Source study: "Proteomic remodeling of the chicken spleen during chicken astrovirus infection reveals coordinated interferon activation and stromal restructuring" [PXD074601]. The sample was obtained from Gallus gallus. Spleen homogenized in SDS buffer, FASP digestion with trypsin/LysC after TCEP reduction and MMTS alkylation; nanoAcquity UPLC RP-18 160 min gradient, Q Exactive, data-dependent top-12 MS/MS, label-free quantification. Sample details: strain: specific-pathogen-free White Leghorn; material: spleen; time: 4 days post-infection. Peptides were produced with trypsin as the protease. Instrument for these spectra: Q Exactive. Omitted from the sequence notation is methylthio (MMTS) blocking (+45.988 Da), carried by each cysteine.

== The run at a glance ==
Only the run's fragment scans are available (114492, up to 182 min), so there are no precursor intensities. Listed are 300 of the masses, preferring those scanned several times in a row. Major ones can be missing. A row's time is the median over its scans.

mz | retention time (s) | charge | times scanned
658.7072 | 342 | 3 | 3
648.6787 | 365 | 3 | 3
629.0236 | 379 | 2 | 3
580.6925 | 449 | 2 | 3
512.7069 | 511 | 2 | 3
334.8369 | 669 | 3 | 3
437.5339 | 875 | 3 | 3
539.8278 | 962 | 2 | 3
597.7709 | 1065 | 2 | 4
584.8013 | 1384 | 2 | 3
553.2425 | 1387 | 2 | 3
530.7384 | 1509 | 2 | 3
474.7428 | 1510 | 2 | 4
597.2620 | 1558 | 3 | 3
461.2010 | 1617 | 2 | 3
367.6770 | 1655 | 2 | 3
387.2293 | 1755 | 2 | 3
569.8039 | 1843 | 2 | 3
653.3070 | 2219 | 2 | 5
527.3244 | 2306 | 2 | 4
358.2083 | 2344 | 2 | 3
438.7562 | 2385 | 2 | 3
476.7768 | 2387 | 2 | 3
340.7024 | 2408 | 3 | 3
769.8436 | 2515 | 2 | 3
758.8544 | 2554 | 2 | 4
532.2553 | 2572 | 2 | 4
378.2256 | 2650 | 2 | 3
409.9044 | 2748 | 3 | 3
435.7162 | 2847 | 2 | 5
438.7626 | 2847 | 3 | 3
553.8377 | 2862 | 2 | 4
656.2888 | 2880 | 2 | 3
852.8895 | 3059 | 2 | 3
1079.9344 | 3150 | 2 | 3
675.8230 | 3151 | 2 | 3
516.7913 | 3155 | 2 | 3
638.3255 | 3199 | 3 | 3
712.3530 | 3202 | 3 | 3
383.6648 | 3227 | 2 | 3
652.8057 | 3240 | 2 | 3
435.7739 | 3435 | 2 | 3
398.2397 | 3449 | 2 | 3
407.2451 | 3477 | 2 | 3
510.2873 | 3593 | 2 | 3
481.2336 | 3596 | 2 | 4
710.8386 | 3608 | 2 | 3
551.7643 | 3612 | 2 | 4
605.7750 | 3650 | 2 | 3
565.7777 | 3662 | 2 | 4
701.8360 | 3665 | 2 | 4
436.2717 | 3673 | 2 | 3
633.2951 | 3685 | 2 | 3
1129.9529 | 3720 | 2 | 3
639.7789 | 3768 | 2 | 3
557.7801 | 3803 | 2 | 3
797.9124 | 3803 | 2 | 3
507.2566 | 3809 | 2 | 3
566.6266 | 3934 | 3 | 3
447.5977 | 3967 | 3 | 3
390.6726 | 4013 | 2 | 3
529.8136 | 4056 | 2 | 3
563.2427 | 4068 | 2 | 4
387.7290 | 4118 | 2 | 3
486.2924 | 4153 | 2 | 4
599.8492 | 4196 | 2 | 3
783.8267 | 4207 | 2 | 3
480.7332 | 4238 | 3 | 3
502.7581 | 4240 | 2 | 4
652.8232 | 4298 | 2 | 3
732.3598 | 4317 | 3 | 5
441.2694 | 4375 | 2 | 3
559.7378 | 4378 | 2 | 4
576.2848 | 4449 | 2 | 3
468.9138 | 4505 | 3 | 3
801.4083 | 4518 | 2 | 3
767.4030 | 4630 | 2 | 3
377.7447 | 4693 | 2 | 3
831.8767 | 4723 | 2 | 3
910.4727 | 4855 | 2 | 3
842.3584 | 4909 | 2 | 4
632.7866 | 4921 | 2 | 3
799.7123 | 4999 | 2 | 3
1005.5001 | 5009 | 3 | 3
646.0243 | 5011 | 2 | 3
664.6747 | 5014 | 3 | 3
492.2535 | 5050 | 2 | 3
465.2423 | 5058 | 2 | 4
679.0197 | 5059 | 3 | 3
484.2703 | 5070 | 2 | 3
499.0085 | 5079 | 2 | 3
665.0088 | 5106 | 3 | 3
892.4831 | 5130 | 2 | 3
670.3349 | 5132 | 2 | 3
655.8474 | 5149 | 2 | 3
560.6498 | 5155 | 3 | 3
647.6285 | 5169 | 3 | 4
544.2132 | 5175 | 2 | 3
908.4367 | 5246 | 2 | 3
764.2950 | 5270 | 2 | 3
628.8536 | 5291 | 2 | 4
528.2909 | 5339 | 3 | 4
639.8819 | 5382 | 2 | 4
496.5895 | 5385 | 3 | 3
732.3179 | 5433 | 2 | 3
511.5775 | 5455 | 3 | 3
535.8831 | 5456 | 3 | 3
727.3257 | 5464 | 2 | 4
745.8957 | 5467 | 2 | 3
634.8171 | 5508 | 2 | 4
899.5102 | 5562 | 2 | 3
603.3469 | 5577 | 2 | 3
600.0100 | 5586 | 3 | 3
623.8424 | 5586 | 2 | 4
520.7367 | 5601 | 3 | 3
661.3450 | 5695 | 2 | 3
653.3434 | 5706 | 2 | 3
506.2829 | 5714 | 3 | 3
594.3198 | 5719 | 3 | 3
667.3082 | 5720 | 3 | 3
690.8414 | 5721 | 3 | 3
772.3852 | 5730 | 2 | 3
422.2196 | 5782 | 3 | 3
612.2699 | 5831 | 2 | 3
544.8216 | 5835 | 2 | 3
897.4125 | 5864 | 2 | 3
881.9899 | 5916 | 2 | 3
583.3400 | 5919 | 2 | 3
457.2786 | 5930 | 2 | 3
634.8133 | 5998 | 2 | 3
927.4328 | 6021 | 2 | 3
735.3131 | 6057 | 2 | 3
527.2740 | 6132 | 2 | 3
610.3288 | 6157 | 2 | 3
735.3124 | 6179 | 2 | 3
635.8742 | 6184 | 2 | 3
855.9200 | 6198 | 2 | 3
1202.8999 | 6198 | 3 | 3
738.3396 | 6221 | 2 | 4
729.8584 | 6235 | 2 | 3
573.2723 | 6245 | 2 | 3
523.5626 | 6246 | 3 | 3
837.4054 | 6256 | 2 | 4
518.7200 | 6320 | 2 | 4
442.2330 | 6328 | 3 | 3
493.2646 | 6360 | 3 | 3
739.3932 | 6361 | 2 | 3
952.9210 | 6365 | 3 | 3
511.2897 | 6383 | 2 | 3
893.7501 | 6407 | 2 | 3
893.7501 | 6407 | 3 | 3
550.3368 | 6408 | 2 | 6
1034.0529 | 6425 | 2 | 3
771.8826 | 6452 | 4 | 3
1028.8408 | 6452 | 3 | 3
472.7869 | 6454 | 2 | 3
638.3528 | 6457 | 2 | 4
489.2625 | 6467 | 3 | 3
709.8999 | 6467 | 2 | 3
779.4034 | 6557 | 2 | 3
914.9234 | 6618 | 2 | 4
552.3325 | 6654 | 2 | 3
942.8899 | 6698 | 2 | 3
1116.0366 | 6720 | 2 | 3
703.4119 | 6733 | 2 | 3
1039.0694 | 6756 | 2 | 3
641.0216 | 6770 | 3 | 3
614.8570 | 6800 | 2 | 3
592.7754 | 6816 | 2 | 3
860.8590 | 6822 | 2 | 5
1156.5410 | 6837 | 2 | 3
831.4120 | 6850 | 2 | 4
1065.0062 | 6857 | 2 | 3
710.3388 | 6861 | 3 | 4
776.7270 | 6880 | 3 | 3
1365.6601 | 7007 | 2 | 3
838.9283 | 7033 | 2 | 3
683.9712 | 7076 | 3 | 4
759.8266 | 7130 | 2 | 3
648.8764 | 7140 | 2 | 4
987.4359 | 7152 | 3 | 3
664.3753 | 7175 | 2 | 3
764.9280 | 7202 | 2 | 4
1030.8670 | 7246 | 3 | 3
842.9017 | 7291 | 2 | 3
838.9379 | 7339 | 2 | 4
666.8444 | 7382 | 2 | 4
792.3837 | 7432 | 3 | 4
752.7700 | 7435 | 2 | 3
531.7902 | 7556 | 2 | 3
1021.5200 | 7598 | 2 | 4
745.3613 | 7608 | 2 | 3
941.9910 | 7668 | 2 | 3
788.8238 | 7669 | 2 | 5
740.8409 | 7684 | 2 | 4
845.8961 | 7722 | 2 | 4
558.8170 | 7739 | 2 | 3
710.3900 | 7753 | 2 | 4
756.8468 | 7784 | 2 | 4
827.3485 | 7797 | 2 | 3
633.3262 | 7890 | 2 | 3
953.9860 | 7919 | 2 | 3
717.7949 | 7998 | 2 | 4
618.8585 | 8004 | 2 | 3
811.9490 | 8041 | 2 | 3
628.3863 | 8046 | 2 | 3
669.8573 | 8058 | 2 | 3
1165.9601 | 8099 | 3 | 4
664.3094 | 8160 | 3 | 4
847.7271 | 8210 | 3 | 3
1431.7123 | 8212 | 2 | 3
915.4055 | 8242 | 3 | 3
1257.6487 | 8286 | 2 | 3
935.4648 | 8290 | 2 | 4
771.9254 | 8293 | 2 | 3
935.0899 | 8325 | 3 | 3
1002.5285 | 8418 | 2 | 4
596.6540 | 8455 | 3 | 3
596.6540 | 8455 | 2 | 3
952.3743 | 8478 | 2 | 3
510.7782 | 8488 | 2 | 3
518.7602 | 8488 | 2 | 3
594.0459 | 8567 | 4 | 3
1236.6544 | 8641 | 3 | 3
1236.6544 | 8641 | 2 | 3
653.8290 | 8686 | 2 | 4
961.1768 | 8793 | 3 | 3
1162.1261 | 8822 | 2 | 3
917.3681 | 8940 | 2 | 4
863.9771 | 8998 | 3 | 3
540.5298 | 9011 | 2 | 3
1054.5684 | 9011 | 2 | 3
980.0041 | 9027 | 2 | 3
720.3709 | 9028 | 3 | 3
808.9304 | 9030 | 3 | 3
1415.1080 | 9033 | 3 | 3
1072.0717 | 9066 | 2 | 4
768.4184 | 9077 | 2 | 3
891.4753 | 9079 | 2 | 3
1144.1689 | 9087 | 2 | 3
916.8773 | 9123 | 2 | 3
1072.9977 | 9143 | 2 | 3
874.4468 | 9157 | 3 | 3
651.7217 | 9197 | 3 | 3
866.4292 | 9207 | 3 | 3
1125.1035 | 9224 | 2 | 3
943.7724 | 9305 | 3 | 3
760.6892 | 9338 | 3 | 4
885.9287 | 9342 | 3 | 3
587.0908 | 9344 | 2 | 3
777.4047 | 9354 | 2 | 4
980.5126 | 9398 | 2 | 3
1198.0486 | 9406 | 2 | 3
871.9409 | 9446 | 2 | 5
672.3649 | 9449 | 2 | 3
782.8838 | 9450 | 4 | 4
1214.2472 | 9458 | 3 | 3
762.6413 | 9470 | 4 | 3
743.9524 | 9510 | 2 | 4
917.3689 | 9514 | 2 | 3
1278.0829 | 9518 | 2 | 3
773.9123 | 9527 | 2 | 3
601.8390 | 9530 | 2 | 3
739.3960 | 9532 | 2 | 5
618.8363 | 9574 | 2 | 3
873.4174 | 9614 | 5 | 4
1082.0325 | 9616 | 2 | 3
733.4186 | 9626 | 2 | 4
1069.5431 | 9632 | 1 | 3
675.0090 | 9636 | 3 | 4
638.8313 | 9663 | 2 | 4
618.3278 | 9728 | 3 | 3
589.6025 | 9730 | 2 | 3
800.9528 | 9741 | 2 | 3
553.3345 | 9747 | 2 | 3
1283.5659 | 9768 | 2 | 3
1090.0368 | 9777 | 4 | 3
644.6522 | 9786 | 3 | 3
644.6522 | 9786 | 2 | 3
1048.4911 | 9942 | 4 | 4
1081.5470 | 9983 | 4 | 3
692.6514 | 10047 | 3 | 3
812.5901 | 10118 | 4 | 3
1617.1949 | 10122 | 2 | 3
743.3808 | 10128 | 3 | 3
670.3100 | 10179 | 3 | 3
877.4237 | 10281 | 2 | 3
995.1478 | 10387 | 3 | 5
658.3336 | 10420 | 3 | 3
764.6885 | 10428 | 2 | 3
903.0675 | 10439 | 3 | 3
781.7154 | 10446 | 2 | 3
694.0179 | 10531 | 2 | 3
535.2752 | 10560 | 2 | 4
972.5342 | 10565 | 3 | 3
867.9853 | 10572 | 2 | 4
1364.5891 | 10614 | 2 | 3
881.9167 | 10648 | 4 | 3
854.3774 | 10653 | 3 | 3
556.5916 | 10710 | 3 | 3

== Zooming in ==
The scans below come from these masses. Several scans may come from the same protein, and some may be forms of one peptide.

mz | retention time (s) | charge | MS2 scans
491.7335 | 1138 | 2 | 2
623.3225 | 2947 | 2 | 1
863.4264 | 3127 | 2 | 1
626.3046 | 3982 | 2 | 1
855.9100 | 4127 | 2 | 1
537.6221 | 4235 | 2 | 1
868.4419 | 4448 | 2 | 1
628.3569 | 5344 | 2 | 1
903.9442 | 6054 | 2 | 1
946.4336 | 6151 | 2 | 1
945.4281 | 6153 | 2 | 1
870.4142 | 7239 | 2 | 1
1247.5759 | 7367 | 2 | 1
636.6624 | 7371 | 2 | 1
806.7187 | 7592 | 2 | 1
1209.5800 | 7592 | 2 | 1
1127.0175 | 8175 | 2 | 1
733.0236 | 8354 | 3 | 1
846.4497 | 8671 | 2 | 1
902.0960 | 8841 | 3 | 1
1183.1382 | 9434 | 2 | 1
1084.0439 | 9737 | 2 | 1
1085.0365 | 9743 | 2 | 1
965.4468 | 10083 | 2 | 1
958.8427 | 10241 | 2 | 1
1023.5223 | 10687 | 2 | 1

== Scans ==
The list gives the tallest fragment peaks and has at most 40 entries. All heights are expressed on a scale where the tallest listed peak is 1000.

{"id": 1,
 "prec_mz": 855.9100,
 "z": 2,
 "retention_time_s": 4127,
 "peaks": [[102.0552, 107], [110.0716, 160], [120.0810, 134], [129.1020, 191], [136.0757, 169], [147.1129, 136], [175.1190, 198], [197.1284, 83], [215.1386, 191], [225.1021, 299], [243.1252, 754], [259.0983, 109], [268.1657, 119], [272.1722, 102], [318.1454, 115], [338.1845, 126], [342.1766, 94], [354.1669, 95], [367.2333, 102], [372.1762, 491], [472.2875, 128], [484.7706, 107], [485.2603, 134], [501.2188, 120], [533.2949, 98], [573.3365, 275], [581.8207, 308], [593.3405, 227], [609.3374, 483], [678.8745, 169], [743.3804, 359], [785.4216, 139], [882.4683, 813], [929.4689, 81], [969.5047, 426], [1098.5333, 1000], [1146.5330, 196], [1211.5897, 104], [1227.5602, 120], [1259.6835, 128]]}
Fragment assignments:
y1 +R	175.1190
y4 +PSL	472.2875
y5 +T	573.3365
y7 +PD	785.4216
y8 +P	882.4683
y9 +S	969.5047
y9(2+)	485.2603
y11 +NQ	1211.5897
b3-H2O	318.1454
imm. F	120.0810
imm. Y	136.0757
Proposed peptides:
#1 FSTYNQSPPDTPSLR at M+1 - 98%

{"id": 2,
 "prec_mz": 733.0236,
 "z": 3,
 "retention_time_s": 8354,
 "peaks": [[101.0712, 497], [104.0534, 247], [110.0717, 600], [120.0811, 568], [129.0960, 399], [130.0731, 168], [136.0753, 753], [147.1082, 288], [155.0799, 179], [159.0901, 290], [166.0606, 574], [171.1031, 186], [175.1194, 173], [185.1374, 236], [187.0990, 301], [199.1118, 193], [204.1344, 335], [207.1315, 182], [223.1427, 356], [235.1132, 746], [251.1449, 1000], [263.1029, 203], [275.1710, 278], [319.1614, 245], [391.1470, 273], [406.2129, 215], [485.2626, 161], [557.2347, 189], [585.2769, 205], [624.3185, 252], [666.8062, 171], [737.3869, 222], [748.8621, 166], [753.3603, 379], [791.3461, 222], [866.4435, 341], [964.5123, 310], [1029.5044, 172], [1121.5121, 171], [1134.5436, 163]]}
Fragment assignments:
y1 +R	175.1194
y9	1121.5121
y12(2+) +VYL	748.8621
imm. Q	101.0712
imm. Y	136.0753
Proposed peptides:
#1 ESIEQLVYLCQTDKEPVR at M+1 - 20%
#2 ESIEQ(+0.98)LVYLCQTDKEPVR - 20%
Deamidation and a 13C precursor both add about 1 Da.

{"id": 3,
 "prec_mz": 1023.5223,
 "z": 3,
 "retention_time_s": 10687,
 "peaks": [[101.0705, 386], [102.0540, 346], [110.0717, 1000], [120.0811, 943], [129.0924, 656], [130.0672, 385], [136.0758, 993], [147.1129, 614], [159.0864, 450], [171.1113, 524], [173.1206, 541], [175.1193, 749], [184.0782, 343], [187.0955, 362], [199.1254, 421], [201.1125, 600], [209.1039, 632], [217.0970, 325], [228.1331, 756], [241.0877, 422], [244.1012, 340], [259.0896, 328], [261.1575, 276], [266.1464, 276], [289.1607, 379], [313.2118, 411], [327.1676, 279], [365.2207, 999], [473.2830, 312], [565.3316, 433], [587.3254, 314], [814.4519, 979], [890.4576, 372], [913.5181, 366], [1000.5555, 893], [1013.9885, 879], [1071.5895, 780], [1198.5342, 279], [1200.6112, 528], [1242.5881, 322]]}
Fragment assignments:
y1 +R	175.1193
y2 +N	289.1607
y4 +AI	473.2830
y5 +N	587.3254
y7 +NL	814.4519
y8 +V	913.5181
y9 +S	1000.5555
y10 +A	1071.5895
y11 +E	1200.6112
b6	565.3316
int VPPA	365.2207
imm. E	102.0540
imm. F	120.0811
Proposed peptides:
#1 TVPPAVPGITFLSGGQ(+0.98)SEEEASVNLNAINR - 65%
#2 TVPPAVPGITFLSGGQSEEEASVNLNAINR at M+1 - 25%
Deamidation and a 13C precursor both add about 1 Da.

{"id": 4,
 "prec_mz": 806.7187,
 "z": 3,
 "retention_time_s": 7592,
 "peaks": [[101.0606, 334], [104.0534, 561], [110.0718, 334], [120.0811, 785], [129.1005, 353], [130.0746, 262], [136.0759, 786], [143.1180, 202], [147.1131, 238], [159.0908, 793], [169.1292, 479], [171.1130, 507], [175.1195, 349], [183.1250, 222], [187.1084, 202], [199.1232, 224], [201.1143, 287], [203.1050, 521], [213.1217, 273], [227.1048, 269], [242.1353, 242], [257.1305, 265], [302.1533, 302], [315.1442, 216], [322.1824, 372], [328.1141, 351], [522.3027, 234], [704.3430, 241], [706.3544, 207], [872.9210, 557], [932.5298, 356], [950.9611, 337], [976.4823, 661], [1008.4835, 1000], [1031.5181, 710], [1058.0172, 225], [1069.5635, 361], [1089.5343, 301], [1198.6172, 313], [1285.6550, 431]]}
Fragment assignments:
y1 +K	147.1131
y3(2+) +EE	203.1050
y6 +ADI	704.3430
y10	1089.5343
y12 +PV	1285.6550
y1-H2O	129.1005
imm. F	120.0811
Proposed peptides:
#1 SDFDQLPDDVPVSANIADIEEK at M+1 - 60%

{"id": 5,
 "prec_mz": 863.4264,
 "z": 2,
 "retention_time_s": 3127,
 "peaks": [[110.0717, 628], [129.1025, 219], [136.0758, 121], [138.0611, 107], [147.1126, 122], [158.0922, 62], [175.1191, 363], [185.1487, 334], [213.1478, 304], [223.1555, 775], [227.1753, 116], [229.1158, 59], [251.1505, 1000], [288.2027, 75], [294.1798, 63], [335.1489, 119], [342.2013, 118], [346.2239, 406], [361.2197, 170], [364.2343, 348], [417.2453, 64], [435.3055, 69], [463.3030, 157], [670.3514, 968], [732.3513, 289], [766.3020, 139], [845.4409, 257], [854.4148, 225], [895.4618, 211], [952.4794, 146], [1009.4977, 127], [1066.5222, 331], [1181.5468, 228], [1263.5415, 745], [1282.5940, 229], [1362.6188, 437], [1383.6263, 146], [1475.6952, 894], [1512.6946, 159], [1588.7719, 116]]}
Fragment assignments:
y1 +R	175.1191
y3 +IE	417.2453
y6 +GEE	732.3513
y12	1263.5415
y13 +V	1362.6188
y14 +L	1475.6952
y15 +L	1588.7719
b2 +HL	251.1505
b3 +L	364.2343
b4 +V	463.3030
y1-NH3	158.0922
b3-H2O	346.2239
a2	223.1555
a4	435.3055
precursor-H2O(2+)	854.4148
int LL	227.1753
imm. H	110.0717
Proposed peptides:
#1 HLLVSNTGGDGEEIER - 90%
Apparently also in the isolation window: LVETTDGGGPQPPDSVR [z=2] - b3 342.2013, y3 361.2197, y6 670.3514, y8 895.4618, y9 952.4794, y11 1066.5222, y12 1181.5468, y13 1282.5940, y15 1512.6946

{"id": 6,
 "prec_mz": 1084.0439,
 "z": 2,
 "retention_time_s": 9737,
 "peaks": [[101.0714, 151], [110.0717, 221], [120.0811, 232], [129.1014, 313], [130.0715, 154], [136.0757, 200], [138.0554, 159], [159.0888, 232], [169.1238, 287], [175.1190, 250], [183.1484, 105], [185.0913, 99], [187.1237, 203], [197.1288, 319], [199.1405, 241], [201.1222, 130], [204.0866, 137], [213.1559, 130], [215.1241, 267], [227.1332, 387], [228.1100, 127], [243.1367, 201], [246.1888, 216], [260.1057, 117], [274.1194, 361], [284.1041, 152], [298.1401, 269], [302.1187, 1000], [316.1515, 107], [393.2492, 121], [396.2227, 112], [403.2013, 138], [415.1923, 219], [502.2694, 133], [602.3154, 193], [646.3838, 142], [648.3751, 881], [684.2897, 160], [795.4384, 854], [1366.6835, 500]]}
Fragment assignments:
y3 +FVK	393.2492
y6 +PSA	648.3751
y7 +F	795.4384
y13	1366.6835
b2 +DW	302.1187
b3 +L	415.1923
y1-H2O	129.1014
b2-H2O	284.1041
b6-H2O	684.2897
a2	274.1194
int PS	185.0913
int TV	201.1222
imm. F	120.0811
imm. W	159.0888
Proposed peptides:
#1 DWLEGTVNDATGIFPSAFVK - 80%

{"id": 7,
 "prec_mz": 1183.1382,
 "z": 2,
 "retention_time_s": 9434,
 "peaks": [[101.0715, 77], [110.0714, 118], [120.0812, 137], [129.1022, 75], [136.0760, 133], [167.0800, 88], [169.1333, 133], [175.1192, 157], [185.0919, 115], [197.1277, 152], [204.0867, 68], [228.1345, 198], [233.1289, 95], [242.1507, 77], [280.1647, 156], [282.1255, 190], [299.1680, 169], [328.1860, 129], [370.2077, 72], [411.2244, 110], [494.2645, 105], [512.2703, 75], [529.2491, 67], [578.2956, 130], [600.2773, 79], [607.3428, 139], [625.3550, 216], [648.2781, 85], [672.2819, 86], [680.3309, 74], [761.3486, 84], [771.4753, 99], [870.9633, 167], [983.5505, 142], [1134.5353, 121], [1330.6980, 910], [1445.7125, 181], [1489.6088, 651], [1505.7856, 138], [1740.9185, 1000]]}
Fragment assignments:
y1 +R	175.1192
y6	771.4753
y8 +PD	983.5505
y11 +PYS	1330.6980
y12 +D	1445.7125
y15 +PVV	1740.9185
y15(2+)	870.9633
b3 +VLD	328.1860
b5 +PS	512.2703
b6 +I	625.3550
b5-H2O	494.2645
b6-H2O	607.3428
int PS-H2O	167.0800
int PV-CO	169.1333
int PS	185.0919
int PV	197.1277
int IQ	242.1507
int PVVD	411.2244
imm. Q	101.0715
imm. Y	136.0760
Proposed peptides:
#1 VLDPSIPVVDPYSPDIQELLR - 90%

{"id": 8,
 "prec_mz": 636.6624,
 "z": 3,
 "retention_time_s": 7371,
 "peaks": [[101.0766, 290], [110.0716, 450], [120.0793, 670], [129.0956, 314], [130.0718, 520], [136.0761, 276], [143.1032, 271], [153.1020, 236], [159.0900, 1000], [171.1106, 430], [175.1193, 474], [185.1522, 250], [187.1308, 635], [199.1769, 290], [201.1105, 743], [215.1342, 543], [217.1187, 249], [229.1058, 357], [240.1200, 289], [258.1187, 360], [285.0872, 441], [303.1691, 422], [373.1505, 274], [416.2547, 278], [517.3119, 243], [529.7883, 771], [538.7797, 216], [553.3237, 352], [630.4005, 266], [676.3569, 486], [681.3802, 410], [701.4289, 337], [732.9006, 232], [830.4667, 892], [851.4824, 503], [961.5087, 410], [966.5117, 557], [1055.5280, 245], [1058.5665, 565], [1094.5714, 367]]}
Fragment assignments:
y1 +R	175.1193
y5	553.3237
y6 +Q	681.3802
y8 +GL	851.4824
y9 +D	966.5117
y10 +Q	1094.5714
y13(2+) +GSL	676.3569
y14(2+) +L	732.9006
b3 +WDA	373.1505
y10-H2O(2+)	538.7797
imm. H	110.0716
imm. W	159.0900
Proposed peptides:
#1 WDAALGSLQDGLQHLGAR - 99%

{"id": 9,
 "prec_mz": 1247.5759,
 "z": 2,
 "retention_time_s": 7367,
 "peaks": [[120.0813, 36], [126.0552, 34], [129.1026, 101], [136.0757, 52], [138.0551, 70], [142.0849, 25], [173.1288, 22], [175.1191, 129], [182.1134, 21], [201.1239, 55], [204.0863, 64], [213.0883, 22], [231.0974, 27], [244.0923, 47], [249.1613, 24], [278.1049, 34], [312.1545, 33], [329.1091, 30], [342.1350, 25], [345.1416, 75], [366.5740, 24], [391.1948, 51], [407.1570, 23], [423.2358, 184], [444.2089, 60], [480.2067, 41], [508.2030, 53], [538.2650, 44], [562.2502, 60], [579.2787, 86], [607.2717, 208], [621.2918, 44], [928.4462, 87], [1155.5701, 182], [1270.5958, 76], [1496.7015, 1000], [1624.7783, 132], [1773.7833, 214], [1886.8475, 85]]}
Fragment assignments:
y1 +R	175.1191
y3 +FT	423.2358
y4 +D	538.2650
y7 +YNI	928.4462
y9 +NI	1155.5701
y10 +D	1270.5958
y12 +PE	1496.7015
y13 +K	1624.7783
y14 +C	1773.7833
y15 +L	1886.8475
b2 +VT	201.1239
b4 +EN	444.2089
b5 +Y	607.2717
b3-H2O	312.1545
a2	173.1288
a5	579.2787
int TE-H2O	213.0883
int TE	231.0974
int EN	244.0923
int TEN	345.1416
int NYL	391.1948
int ENY	407.1570
int TENY	508.2030
imm. F	120.0813
imm. Y	136.0757
Proposed peptides:
#1 VTENYLCKPEDNIYNIDFTR at M+1 - 99%

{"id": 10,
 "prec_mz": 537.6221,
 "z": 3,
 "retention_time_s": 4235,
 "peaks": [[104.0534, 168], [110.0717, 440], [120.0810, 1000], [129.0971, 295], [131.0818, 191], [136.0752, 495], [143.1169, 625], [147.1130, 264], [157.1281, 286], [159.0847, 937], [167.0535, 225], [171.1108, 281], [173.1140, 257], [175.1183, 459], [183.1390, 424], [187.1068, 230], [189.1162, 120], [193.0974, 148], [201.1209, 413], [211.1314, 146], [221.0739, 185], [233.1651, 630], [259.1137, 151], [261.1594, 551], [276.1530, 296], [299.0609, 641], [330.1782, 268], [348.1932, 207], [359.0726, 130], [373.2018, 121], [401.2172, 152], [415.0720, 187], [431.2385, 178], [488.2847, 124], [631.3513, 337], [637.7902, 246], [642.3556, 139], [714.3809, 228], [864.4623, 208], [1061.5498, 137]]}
Fragment assignments:
y1 +R	175.1183
y3 +QQ	431.2385
y5 +SL	631.3513
y9	1061.5498
imm. H	110.0717
Proposed peptides:
#1 LADLHSTEISLQQR - 90%

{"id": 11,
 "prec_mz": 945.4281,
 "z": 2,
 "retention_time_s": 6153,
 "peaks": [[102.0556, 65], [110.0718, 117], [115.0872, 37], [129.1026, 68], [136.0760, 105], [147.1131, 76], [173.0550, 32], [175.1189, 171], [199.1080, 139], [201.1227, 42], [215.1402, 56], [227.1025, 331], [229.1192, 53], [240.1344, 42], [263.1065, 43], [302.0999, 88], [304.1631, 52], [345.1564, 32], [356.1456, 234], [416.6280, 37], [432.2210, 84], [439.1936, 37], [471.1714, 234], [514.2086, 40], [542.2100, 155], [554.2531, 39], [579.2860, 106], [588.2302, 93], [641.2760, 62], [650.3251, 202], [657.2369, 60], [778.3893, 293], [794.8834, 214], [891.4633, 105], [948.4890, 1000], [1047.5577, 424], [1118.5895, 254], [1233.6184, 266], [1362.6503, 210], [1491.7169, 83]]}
Fragment assignments:
y1 +R	175.1189
y2 +E	304.1631
y3 +Q	432.2210
y4 +F	579.2860
y5 +A	650.3251
y6 +Q	778.3893
y7 +L	891.4633
y8 +G	948.4890
y9 +V	1047.5577
y10 +A	1118.5895
y11 +D	1233.6184
y12 +E	1362.6503
y13 +E	1491.7169
y14(2+) +P	794.8834
b2 +N(+0.98)G	173.0550
b3 +E	302.0999
b6 +PEE	657.2369
int EP-CO	199.1080
int EP	227.1025
int EPE	356.1456
int PEED	471.1714
int PEEDA	542.2100
int PEEDAV	641.2760
imm. E	102.0556
Proposed peptides:
#1 N(+0.98)GEPEEDAVGLQAFQER - 98%

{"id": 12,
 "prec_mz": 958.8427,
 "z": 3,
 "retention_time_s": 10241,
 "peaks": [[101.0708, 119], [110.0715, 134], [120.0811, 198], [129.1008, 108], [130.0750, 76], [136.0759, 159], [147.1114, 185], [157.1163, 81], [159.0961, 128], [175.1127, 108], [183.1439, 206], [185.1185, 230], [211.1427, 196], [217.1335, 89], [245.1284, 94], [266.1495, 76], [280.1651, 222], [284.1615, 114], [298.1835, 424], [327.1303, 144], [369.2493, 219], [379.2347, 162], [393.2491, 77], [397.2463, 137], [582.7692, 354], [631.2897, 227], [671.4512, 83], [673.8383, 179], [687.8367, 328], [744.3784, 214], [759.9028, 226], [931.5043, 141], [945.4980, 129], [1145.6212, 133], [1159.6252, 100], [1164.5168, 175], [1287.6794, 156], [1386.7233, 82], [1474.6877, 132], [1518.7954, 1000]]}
Fragment assignments:
y1 +K	147.1114
y7	945.4980
y9 +TL	1159.6252
y10 +Q	1287.6794
b11	1164.5168
b11(2+)	582.7692
b12(2+) +P	631.2897
b13(2+) +I	687.8367
b14(2+) +L	744.3784
y1-H2O	129.1008
imm. Q	101.0708
imm. H	110.0715
Proposed peptides:
#1 LAIIHCAGHSDPILVQTLWQEIIEK at M+1 - 90%

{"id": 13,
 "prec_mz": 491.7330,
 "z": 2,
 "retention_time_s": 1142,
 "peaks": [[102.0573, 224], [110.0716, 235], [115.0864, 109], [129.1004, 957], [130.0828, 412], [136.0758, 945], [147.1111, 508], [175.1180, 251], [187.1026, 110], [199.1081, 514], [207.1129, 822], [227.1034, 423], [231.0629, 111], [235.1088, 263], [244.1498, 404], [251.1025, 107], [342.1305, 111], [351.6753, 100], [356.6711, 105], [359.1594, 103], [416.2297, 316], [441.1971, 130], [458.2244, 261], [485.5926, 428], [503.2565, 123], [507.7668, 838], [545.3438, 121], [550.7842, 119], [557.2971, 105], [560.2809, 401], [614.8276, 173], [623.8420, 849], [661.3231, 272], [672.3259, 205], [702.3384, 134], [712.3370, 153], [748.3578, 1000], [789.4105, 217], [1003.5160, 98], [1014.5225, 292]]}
Fragment assignments:
y1 +R	175.1180
y4 +PGS	416.2297
y5 +S	503.2565
y6 +G	560.2809
y7 +T	661.3231
y8 +S	748.3578
b2 +AY	235.1088
a2	207.1129
imm. Y	136.0758
Proposed peptides:
#1 AYSTGSPGSR - 99%

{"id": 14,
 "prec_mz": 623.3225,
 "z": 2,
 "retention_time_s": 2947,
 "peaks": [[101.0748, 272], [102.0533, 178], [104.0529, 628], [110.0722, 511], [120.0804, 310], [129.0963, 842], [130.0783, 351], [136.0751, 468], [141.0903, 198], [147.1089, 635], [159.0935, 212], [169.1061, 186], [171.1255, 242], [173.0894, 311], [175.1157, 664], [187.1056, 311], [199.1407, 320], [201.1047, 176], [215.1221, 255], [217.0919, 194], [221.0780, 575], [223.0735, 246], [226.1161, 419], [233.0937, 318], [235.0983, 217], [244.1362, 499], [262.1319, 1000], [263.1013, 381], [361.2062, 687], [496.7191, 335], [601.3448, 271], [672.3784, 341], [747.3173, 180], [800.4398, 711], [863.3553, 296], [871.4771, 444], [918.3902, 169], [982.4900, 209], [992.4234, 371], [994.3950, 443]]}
Fragment assignments:
y1 +R	175.1157
y6	601.3448
y7 +A	672.3784
y9 +GA	800.4398
y10 +A	871.4771
b2 +VS	187.1056
b3-H2O	226.1161
imm. M	104.0529
Proposed peptides:
#1 VSGMAGAAGGALQR - 90%

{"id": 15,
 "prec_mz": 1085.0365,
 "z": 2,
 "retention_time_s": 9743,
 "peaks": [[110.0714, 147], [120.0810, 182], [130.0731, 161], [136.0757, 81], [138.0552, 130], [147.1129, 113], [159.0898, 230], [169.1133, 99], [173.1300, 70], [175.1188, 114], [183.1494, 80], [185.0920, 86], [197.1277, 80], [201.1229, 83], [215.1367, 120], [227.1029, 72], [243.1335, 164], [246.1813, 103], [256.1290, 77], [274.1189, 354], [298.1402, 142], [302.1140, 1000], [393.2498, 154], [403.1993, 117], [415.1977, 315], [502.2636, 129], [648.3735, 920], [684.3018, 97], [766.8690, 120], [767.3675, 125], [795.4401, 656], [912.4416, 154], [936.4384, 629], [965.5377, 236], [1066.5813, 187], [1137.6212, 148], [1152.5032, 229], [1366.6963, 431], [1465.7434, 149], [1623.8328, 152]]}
Fragment assignments:
y1 +K	147.1129
y2 +V	246.1813
y3 +F	393.2498
y6 +PSA	648.3735
y7 +F	795.4401
y9 +GI	965.5377
y10 +T	1066.5813
y11 +A	1137.6212
y13 +ND	1366.6963
y14 +V	1465.7434
y16 +GT	1623.8328
b2 +DW	302.1140
b3 +L	415.1977
b6-H2O	684.3018
a2	274.1189
int TV-CO	173.1300
int PS	185.0920
int TV	201.1229
int LE	243.1335
int PSA	256.1290
int FPSA	403.1993
int PSAFV	502.2636
imm. F	120.0810
imm. W	159.0898
Proposed peptides:
#1 DWLEGTVNDATGIFPSAFVK at M+2 - 99%

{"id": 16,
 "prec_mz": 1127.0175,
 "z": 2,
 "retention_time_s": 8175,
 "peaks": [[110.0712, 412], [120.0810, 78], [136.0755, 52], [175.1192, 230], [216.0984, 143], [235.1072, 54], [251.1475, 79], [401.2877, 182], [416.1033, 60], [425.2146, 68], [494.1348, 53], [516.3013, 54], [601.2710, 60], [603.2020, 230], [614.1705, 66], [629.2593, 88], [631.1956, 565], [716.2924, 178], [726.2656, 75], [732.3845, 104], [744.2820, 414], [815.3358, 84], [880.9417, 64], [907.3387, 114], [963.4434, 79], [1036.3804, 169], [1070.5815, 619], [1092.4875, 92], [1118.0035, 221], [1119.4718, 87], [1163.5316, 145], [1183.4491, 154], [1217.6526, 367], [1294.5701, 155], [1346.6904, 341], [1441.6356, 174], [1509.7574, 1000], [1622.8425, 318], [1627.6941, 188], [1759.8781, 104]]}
Fragment assignments:
y1 +R	175.1192
y3 +LI	401.2877
y6 +SED	732.3845
y9 +PQL	1070.5815
y10 +F	1217.6526
y11 +E	1346.6904
y12 +Y	1509.7574
y13 +I	1622.8425
y14 +H	1759.8781
b2 +NT	216.0984
b4 +CE	494.1348
b5 +H	631.1956
b6 +I	744.2820
b7 +Y	907.3387
b8 +E	1036.3804
b9 +F	1183.4491
b5-NH3	614.1705
b6-H2O	726.2656
a5	603.2020
precursor-H2O(2+)	1118.0035
int HI	251.1475
int CEH	416.1033
imm. H	110.0712
imm. F	120.0810
imm. Y	136.0755
Proposed peptides:
#1 NTCEHIYEFPQLSEDLIR - 99%

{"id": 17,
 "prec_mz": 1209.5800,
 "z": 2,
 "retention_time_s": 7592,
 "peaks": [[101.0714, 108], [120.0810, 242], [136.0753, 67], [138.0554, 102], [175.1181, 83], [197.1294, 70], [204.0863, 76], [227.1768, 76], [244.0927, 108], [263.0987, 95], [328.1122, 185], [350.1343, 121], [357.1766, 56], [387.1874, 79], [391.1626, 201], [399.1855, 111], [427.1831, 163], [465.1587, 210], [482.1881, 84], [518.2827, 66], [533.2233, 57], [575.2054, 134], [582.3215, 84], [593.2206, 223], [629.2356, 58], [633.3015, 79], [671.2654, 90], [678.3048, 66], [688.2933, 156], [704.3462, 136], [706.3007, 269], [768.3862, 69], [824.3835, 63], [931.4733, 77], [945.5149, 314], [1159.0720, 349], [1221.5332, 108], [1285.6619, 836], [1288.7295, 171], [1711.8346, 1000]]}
Fragment assignments:
y4	518.2827
y5 +D	633.3015
y6 +A	704.3462
y8 +NI	931.4733
y12	1285.6619
y16	1711.8346
b3 +SDF	350.1343
b4 +D	465.1587
b5 +Q	593.2206
b6 +L	706.3007
y3-H2O	387.1874
b5-H2O	575.2054
b6-H2O	688.2933
a6	678.3048
int VP	197.1294
int DQ	244.0927
int PDD	328.1122
int DQL	357.1766
int FDQ	391.1626
int PDDV	427.1831
int PVSANI	582.3215
imm. Q	101.0714
imm. F	120.0810
Proposed peptides:
#1 SDFDQLPDDVPVSANIADIEEK at M+1 - 90%

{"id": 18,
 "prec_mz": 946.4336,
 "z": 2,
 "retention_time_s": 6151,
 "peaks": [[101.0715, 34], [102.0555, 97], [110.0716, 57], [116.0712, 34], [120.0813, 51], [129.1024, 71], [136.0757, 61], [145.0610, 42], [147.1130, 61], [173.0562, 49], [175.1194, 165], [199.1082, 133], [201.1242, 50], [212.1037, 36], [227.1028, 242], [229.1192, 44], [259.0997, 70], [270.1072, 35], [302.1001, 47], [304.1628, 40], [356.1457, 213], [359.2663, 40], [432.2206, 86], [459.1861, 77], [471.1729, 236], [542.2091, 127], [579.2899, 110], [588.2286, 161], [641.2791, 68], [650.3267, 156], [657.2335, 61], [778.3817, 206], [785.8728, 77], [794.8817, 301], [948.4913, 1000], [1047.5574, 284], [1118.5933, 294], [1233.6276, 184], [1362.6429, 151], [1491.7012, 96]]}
Fragment assignments:
y1 +R	175.1194
y2 +E	304.1628
y3 +Q	432.2206
y4 +F	579.2899
y5 +A	650.3267
y6 +Q	778.3817
y8 +GL	948.4913
y9 +V	1047.5574
y10 +A	1118.5933
y11 +D	1233.6276
y12 +E	1362.6429
y13 +E	1491.7012
y14(2+) +P	794.8817
b2 +N(+0.98)G	173.0562
b3 +E	302.1001
b6 +PEE	657.2335
y14-H2O(2+)	785.8728
a2	145.0610
int EP-CO	199.1082
int EP	227.1028
int EPE	356.1457
int PEED	471.1729
int PEEDA	542.2091
int PEEDAV	641.2791
imm. Q	101.0715
imm. E	102.0555
imm. F	120.0813
Proposed peptides:
#1 N(+0.98)GEPEEDAVGLQAFQER at M+2 - 90%

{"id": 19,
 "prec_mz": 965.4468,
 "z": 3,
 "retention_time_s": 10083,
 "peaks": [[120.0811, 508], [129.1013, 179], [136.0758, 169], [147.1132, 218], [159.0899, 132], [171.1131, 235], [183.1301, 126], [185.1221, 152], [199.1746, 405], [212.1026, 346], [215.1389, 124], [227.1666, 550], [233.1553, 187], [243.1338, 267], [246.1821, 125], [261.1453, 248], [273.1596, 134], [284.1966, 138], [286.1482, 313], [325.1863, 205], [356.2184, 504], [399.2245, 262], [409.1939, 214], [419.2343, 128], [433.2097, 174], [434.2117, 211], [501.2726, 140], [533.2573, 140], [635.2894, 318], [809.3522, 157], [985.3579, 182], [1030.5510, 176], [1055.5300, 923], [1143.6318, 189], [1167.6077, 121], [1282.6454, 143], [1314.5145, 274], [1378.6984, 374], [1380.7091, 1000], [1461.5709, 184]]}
Fragment assignments: no ion series assigned
Proposed peptides: no peptide assigned
Seems to contain ions of: LLELFTDLSCNPEMMK [z=2] - y1 147.1132, b3 356.2184, y3 409.1939, y5 635.2894, y8 985.3579, y11 1314.5145

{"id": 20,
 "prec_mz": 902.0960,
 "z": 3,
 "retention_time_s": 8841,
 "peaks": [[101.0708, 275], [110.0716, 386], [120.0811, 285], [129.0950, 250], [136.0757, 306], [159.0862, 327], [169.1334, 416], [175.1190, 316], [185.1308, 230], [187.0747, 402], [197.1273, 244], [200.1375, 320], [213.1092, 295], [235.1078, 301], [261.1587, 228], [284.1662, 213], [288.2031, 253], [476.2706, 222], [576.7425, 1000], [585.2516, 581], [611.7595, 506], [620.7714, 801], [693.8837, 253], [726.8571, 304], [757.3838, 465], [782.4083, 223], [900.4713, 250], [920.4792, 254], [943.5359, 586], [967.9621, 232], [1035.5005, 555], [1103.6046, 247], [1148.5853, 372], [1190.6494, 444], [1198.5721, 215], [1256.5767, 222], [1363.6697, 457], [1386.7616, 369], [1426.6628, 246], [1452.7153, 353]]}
Fragment assignments:
y4	476.2706
y8	920.4792
y9 +D	1035.5005
y10 +L	1148.5853
y12 +SQ	1363.6697
b10(2+)	585.2516
b11(2+) +A	620.7714
b10-NH3(2+)	576.7425
b11-H2O(2+)	611.7595
a1	101.0708
imm. H	110.0716
imm. Y	136.0757
Proposed peptides:
#1 QYSHHSSVQDAVSQLDAELMDITK at M+2 - 90%

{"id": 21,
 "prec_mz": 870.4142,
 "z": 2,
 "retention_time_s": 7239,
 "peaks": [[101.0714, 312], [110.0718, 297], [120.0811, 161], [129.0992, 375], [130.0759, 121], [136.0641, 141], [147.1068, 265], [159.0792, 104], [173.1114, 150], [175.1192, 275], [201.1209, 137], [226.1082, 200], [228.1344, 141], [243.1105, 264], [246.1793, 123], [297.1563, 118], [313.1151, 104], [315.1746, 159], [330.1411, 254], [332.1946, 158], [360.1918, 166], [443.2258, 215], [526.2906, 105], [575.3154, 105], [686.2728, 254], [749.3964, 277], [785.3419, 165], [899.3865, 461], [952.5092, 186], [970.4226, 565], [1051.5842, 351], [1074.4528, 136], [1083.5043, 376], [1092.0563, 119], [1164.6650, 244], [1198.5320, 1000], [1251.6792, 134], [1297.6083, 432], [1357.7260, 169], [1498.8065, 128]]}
Fragment assignments:
y1 +R	175.1192
y5	686.2728
y6 +V	785.3419
y7 +N	899.3865
y8 +A	970.4226
y9 +L	1083.5043
y10 +D	1198.5320
y11 +V	1297.6083
b2 +IS	201.1209
b4 +NQ	443.2258
b3-H2O	297.1563
int QV	228.1344
int NQ	243.1105
int SNQ	330.1411
imm. Q	101.0714
Proposed peptides:
#1 ISNQVDLANVCAQYR - 99%

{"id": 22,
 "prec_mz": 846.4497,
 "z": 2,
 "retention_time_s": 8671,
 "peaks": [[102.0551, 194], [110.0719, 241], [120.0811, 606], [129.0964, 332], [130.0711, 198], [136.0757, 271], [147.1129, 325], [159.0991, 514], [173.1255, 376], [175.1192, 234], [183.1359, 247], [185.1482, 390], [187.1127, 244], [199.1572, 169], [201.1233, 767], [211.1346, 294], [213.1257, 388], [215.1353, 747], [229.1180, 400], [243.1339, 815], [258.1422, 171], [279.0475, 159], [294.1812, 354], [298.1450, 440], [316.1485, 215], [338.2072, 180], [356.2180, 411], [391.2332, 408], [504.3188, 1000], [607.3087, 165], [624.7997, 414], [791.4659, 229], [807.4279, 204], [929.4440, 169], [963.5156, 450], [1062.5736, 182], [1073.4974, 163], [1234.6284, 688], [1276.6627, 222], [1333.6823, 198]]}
Fragment assignments:
y1 +K	147.1129
y2 +F	294.1812
y4 +PL	504.3188
y7 +SSI	791.4659
b2 +DI	229.1180
b3 +S	316.1485
a2	201.1233
imm. E	102.0551
imm. F	120.0811
Proposed peptides:
#1 DISVEENLSSIPLFK at M+1 - 99%

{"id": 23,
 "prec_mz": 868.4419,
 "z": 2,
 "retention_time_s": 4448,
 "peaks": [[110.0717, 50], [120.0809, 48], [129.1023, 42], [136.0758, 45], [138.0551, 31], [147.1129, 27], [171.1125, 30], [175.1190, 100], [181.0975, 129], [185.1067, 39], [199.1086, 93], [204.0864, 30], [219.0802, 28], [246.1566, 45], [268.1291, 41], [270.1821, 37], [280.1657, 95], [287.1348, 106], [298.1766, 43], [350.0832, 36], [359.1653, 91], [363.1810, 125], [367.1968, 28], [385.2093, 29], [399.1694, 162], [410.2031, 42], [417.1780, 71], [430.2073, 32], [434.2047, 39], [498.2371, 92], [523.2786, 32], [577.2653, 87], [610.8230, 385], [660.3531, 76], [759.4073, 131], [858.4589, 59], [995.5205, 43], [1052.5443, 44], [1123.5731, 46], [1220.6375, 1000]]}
Fragment assignments:
y1 +R	175.1190
y8	858.4589
y9 +H	995.5205
y10 +G	1052.5443
y11 +A	1123.5731
y12 +P	1220.6375
y12(2+)	610.8230
y13(2+) +V	660.3531
y15(2+) +PT	759.4073
b2 +MS	219.0802
b4 +PT	417.1780
b4-H2O	399.1694
b5-H2O	498.2371
int PT-CO	171.1125
int PT-H2O	181.0975
int PT	199.1086
int PTV-H2O	280.1657
int PTV	298.1766
int SPTV	385.2093
imm. H	110.0717
Proposed peptides:
#1 MSPTVPAGHEALEIAGR - 99%

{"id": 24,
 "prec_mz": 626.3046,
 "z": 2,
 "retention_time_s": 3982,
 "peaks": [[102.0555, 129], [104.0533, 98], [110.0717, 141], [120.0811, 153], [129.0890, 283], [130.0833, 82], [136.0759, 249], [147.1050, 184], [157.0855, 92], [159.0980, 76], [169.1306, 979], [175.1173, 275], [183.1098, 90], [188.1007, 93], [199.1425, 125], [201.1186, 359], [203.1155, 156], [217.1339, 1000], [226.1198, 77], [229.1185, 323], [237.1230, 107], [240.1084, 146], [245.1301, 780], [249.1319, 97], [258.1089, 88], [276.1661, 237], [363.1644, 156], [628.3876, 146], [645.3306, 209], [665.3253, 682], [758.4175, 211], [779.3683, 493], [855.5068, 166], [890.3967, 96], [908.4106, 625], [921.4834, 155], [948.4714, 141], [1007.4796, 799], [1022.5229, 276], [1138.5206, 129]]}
Fragment assignments:
y1 +R	175.1173
y2 +T	276.1661
y5 +PYE	665.3253
y6 +N	779.3683
y7 +E	908.4106
y8 +V	1007.4796
y9 +M	1138.5206
b2 +LM	245.1301
y7-H2O	890.3967
a2	217.1339
imm. E	102.0555
imm. M	104.0533
imm. Y	136.0759
Proposed peptides:
#1 LMVENPYETR - 99%
Apparently also in the isolation window: VETYLNENLR [z=2] - b2 229.1185, y5 645.3306, y6 758.4175, y7 921.4834, y8 1022.5229

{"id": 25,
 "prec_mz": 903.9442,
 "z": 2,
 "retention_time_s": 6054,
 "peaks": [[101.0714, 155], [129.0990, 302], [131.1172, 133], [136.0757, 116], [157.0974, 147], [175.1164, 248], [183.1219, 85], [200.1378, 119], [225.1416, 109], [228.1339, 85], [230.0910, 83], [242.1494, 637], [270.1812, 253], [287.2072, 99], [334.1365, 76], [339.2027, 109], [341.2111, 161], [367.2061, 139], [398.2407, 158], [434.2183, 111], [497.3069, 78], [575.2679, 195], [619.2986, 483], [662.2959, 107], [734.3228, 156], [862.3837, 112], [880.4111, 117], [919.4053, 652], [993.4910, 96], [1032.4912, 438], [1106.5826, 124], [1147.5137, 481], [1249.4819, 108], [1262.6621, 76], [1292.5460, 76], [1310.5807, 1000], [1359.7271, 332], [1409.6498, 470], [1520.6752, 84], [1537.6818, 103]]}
Fragment assignments:
y1 +R	175.1164
y4 +GMA	434.2183
y6 +GQ	619.2986
y7 +D	734.3228
y8 +Q	862.3837
y9 +G	919.4053
y10 +L	1032.4912
y11 +D	1147.5137
y12 +Y	1310.5807
y13 +V	1409.6498
b2 +GV	157.0974
b3 +L	270.1812
b4 +Q	398.2407
b5 +V	497.3069
y14-NH3	1520.6752
int QV-CO	200.1378
int QV	228.1339
int LQ	242.1494
imm. Q	101.0714
imm. Y	136.0757
Proposed peptides:
#1 GVLQVYDLGQDGQGMAR - 99%

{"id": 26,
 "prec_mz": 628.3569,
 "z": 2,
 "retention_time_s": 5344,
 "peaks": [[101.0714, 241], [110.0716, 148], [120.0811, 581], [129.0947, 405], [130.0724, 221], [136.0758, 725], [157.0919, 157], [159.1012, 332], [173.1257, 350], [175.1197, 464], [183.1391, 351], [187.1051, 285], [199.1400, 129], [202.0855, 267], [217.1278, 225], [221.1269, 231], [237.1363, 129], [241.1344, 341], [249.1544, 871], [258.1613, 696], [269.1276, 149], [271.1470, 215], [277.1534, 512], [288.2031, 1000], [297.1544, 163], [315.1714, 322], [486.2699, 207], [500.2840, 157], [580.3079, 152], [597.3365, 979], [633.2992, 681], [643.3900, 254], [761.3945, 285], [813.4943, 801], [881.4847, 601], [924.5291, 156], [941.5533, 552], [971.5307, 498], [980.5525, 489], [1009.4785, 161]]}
Fragment assignments:
y1 +R	175.1197
y5	643.3900
y7 +GI	813.4943
y8 +Q	941.5533
b2 +NS	202.0855
b3 +L	315.1714
y8-NH3	924.5291
b3-H2O	297.1544
imm. Q	101.0714
Proposed peptides:
#1 NSLQGIQQLVR - 99%
Apparently also in the isolation window: IYVGNLPPDIR [z=2] - b2 277.1534, y2 288.2031, y4 500.2840, y5 597.3365, y8 881.4847, y9 980.5525

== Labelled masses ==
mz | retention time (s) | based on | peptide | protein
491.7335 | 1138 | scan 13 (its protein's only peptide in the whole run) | AYSTGSPGSR | FAM65A (rests on one peptide)
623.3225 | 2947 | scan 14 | VSGMAGAAGGALQR | Laminin subunit beta-1 (A0A8V0ZS43)
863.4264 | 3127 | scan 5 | HLLVSNTGGDGEEIER | NUP155
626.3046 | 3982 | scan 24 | LMVENPYETR | UNC119B
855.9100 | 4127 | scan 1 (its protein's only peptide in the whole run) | FSTYNQSPPDTPSLR at M+1 | FAM65A (rests on one peptide)
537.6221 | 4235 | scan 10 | LADLHSTEISLQQR | NUP155
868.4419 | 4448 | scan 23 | MSPTVPAGHEALEIAGR | NUP155
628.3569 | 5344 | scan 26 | NSLQGIQQLVR | NUP155
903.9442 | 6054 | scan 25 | GVLQVYDLGQDGQGMAR | NUP155
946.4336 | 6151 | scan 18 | N(+0.98)GEPEEDAVGLQAFQER at M+2 | NUP155
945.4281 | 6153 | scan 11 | N(+0.98)GEPEEDAVGLQAFQER | NUP155
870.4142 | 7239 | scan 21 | ISNQVDLANVCAQYR | NUP155
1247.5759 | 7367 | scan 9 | VTENYLCKPEDNIYNIDFTR at M+1 | UNC119B
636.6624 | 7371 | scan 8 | WDAALGSLQDGLQHLGAR | Laminin subunit beta-1 (A0A8V0ZS43)
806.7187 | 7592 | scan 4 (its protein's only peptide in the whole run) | SDFDQLPDDVPVSANIADIEEK at M+1 (uncertain) | NCF4, if the peptide is right (rests on one peptide)
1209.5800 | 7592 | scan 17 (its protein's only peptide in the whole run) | SDFDQLPDDVPVSANIADIEEK at M+1 | NCF4 (rests on one peptide)
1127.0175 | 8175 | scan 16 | NTCEHIYEFPQLSEDLIR | UNC119B
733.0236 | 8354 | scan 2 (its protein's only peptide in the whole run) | ESIEQLVYLCQTDKEPVR at M+1 (only a guess) | FAM65A, if the peptide is right (rests on one peptide)
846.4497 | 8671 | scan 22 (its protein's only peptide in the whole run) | DISVEENLSSIPLFK at M+1 | NCF4 (rests on one peptide)
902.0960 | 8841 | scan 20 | QYSHHSSVQDAVSQLDAELMDITK at M+2 | NUP155
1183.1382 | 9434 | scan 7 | VLDPSIPVVDPYSPDIQELLR | Laminin subunit beta-1 (A0A8V0ZS43)
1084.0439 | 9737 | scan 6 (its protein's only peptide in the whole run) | DWLEGTVNDATGIFPSAFVK (uncertain) | NCF4, if the peptide is right (rests on one peptide)
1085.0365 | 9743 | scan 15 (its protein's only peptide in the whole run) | DWLEGTVNDATGIFPSAFVK at M+2 | NCF4 (rests on one peptide)
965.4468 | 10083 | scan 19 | unknown | -
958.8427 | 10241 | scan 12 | LAIIHCAGHSDPILVQTLWQEIIEK at M+1 | NUP155
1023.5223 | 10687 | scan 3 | TVPPAVPGITFLSGGQ(+0.98)SEEEASVNLNAINR (uncertain) | ALDOA

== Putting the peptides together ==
- Scans 1 and 13: 2 peptides of Rho family-interacting cell polarization regulator 1 (FAM65A, A0A8V0ZQV7). These scans cover residues 340-349 and 519-533 of its 1222 residues. Scan 2 may belong here too.
- Scans 5, 10, 11, 12, 18, 20, 21, 23, 25 and 26: 9 peptides of Nuclear pore complex protein Nup155 (NUP155, F1NPS0). These scans cover residues 5-21, 291-307, 515-530, 775-785, 906-920, 951-967, 1100-1113, 1163-1186 and 1202-1226 of its 1388 residues.
- Scans 7, 8 and 14: 3 peptides of Laminin subunit beta-1 (LOC101748153, A0A8V0ZS43). These scans cover residues 211-231, 1239-1256 and 1755-1768 of its 1835 residues.
- Scans 9, 16 and 24: 3 peptides of Unc-119 lipid binding chaperone B (UNC119B, A0A8V0ZK85). These scans cover residues 66-85 and 186-213 of its 238 residues.
- Scans 15, 17 and 22: 3 peptides of Neutrophil cytosol factor 4 (NCF4, A0A1D5NVK9). These scans cover residues 11-32, 206-225 and 254-268 of its 350 residues. Scans 4 and 6 may belong here too.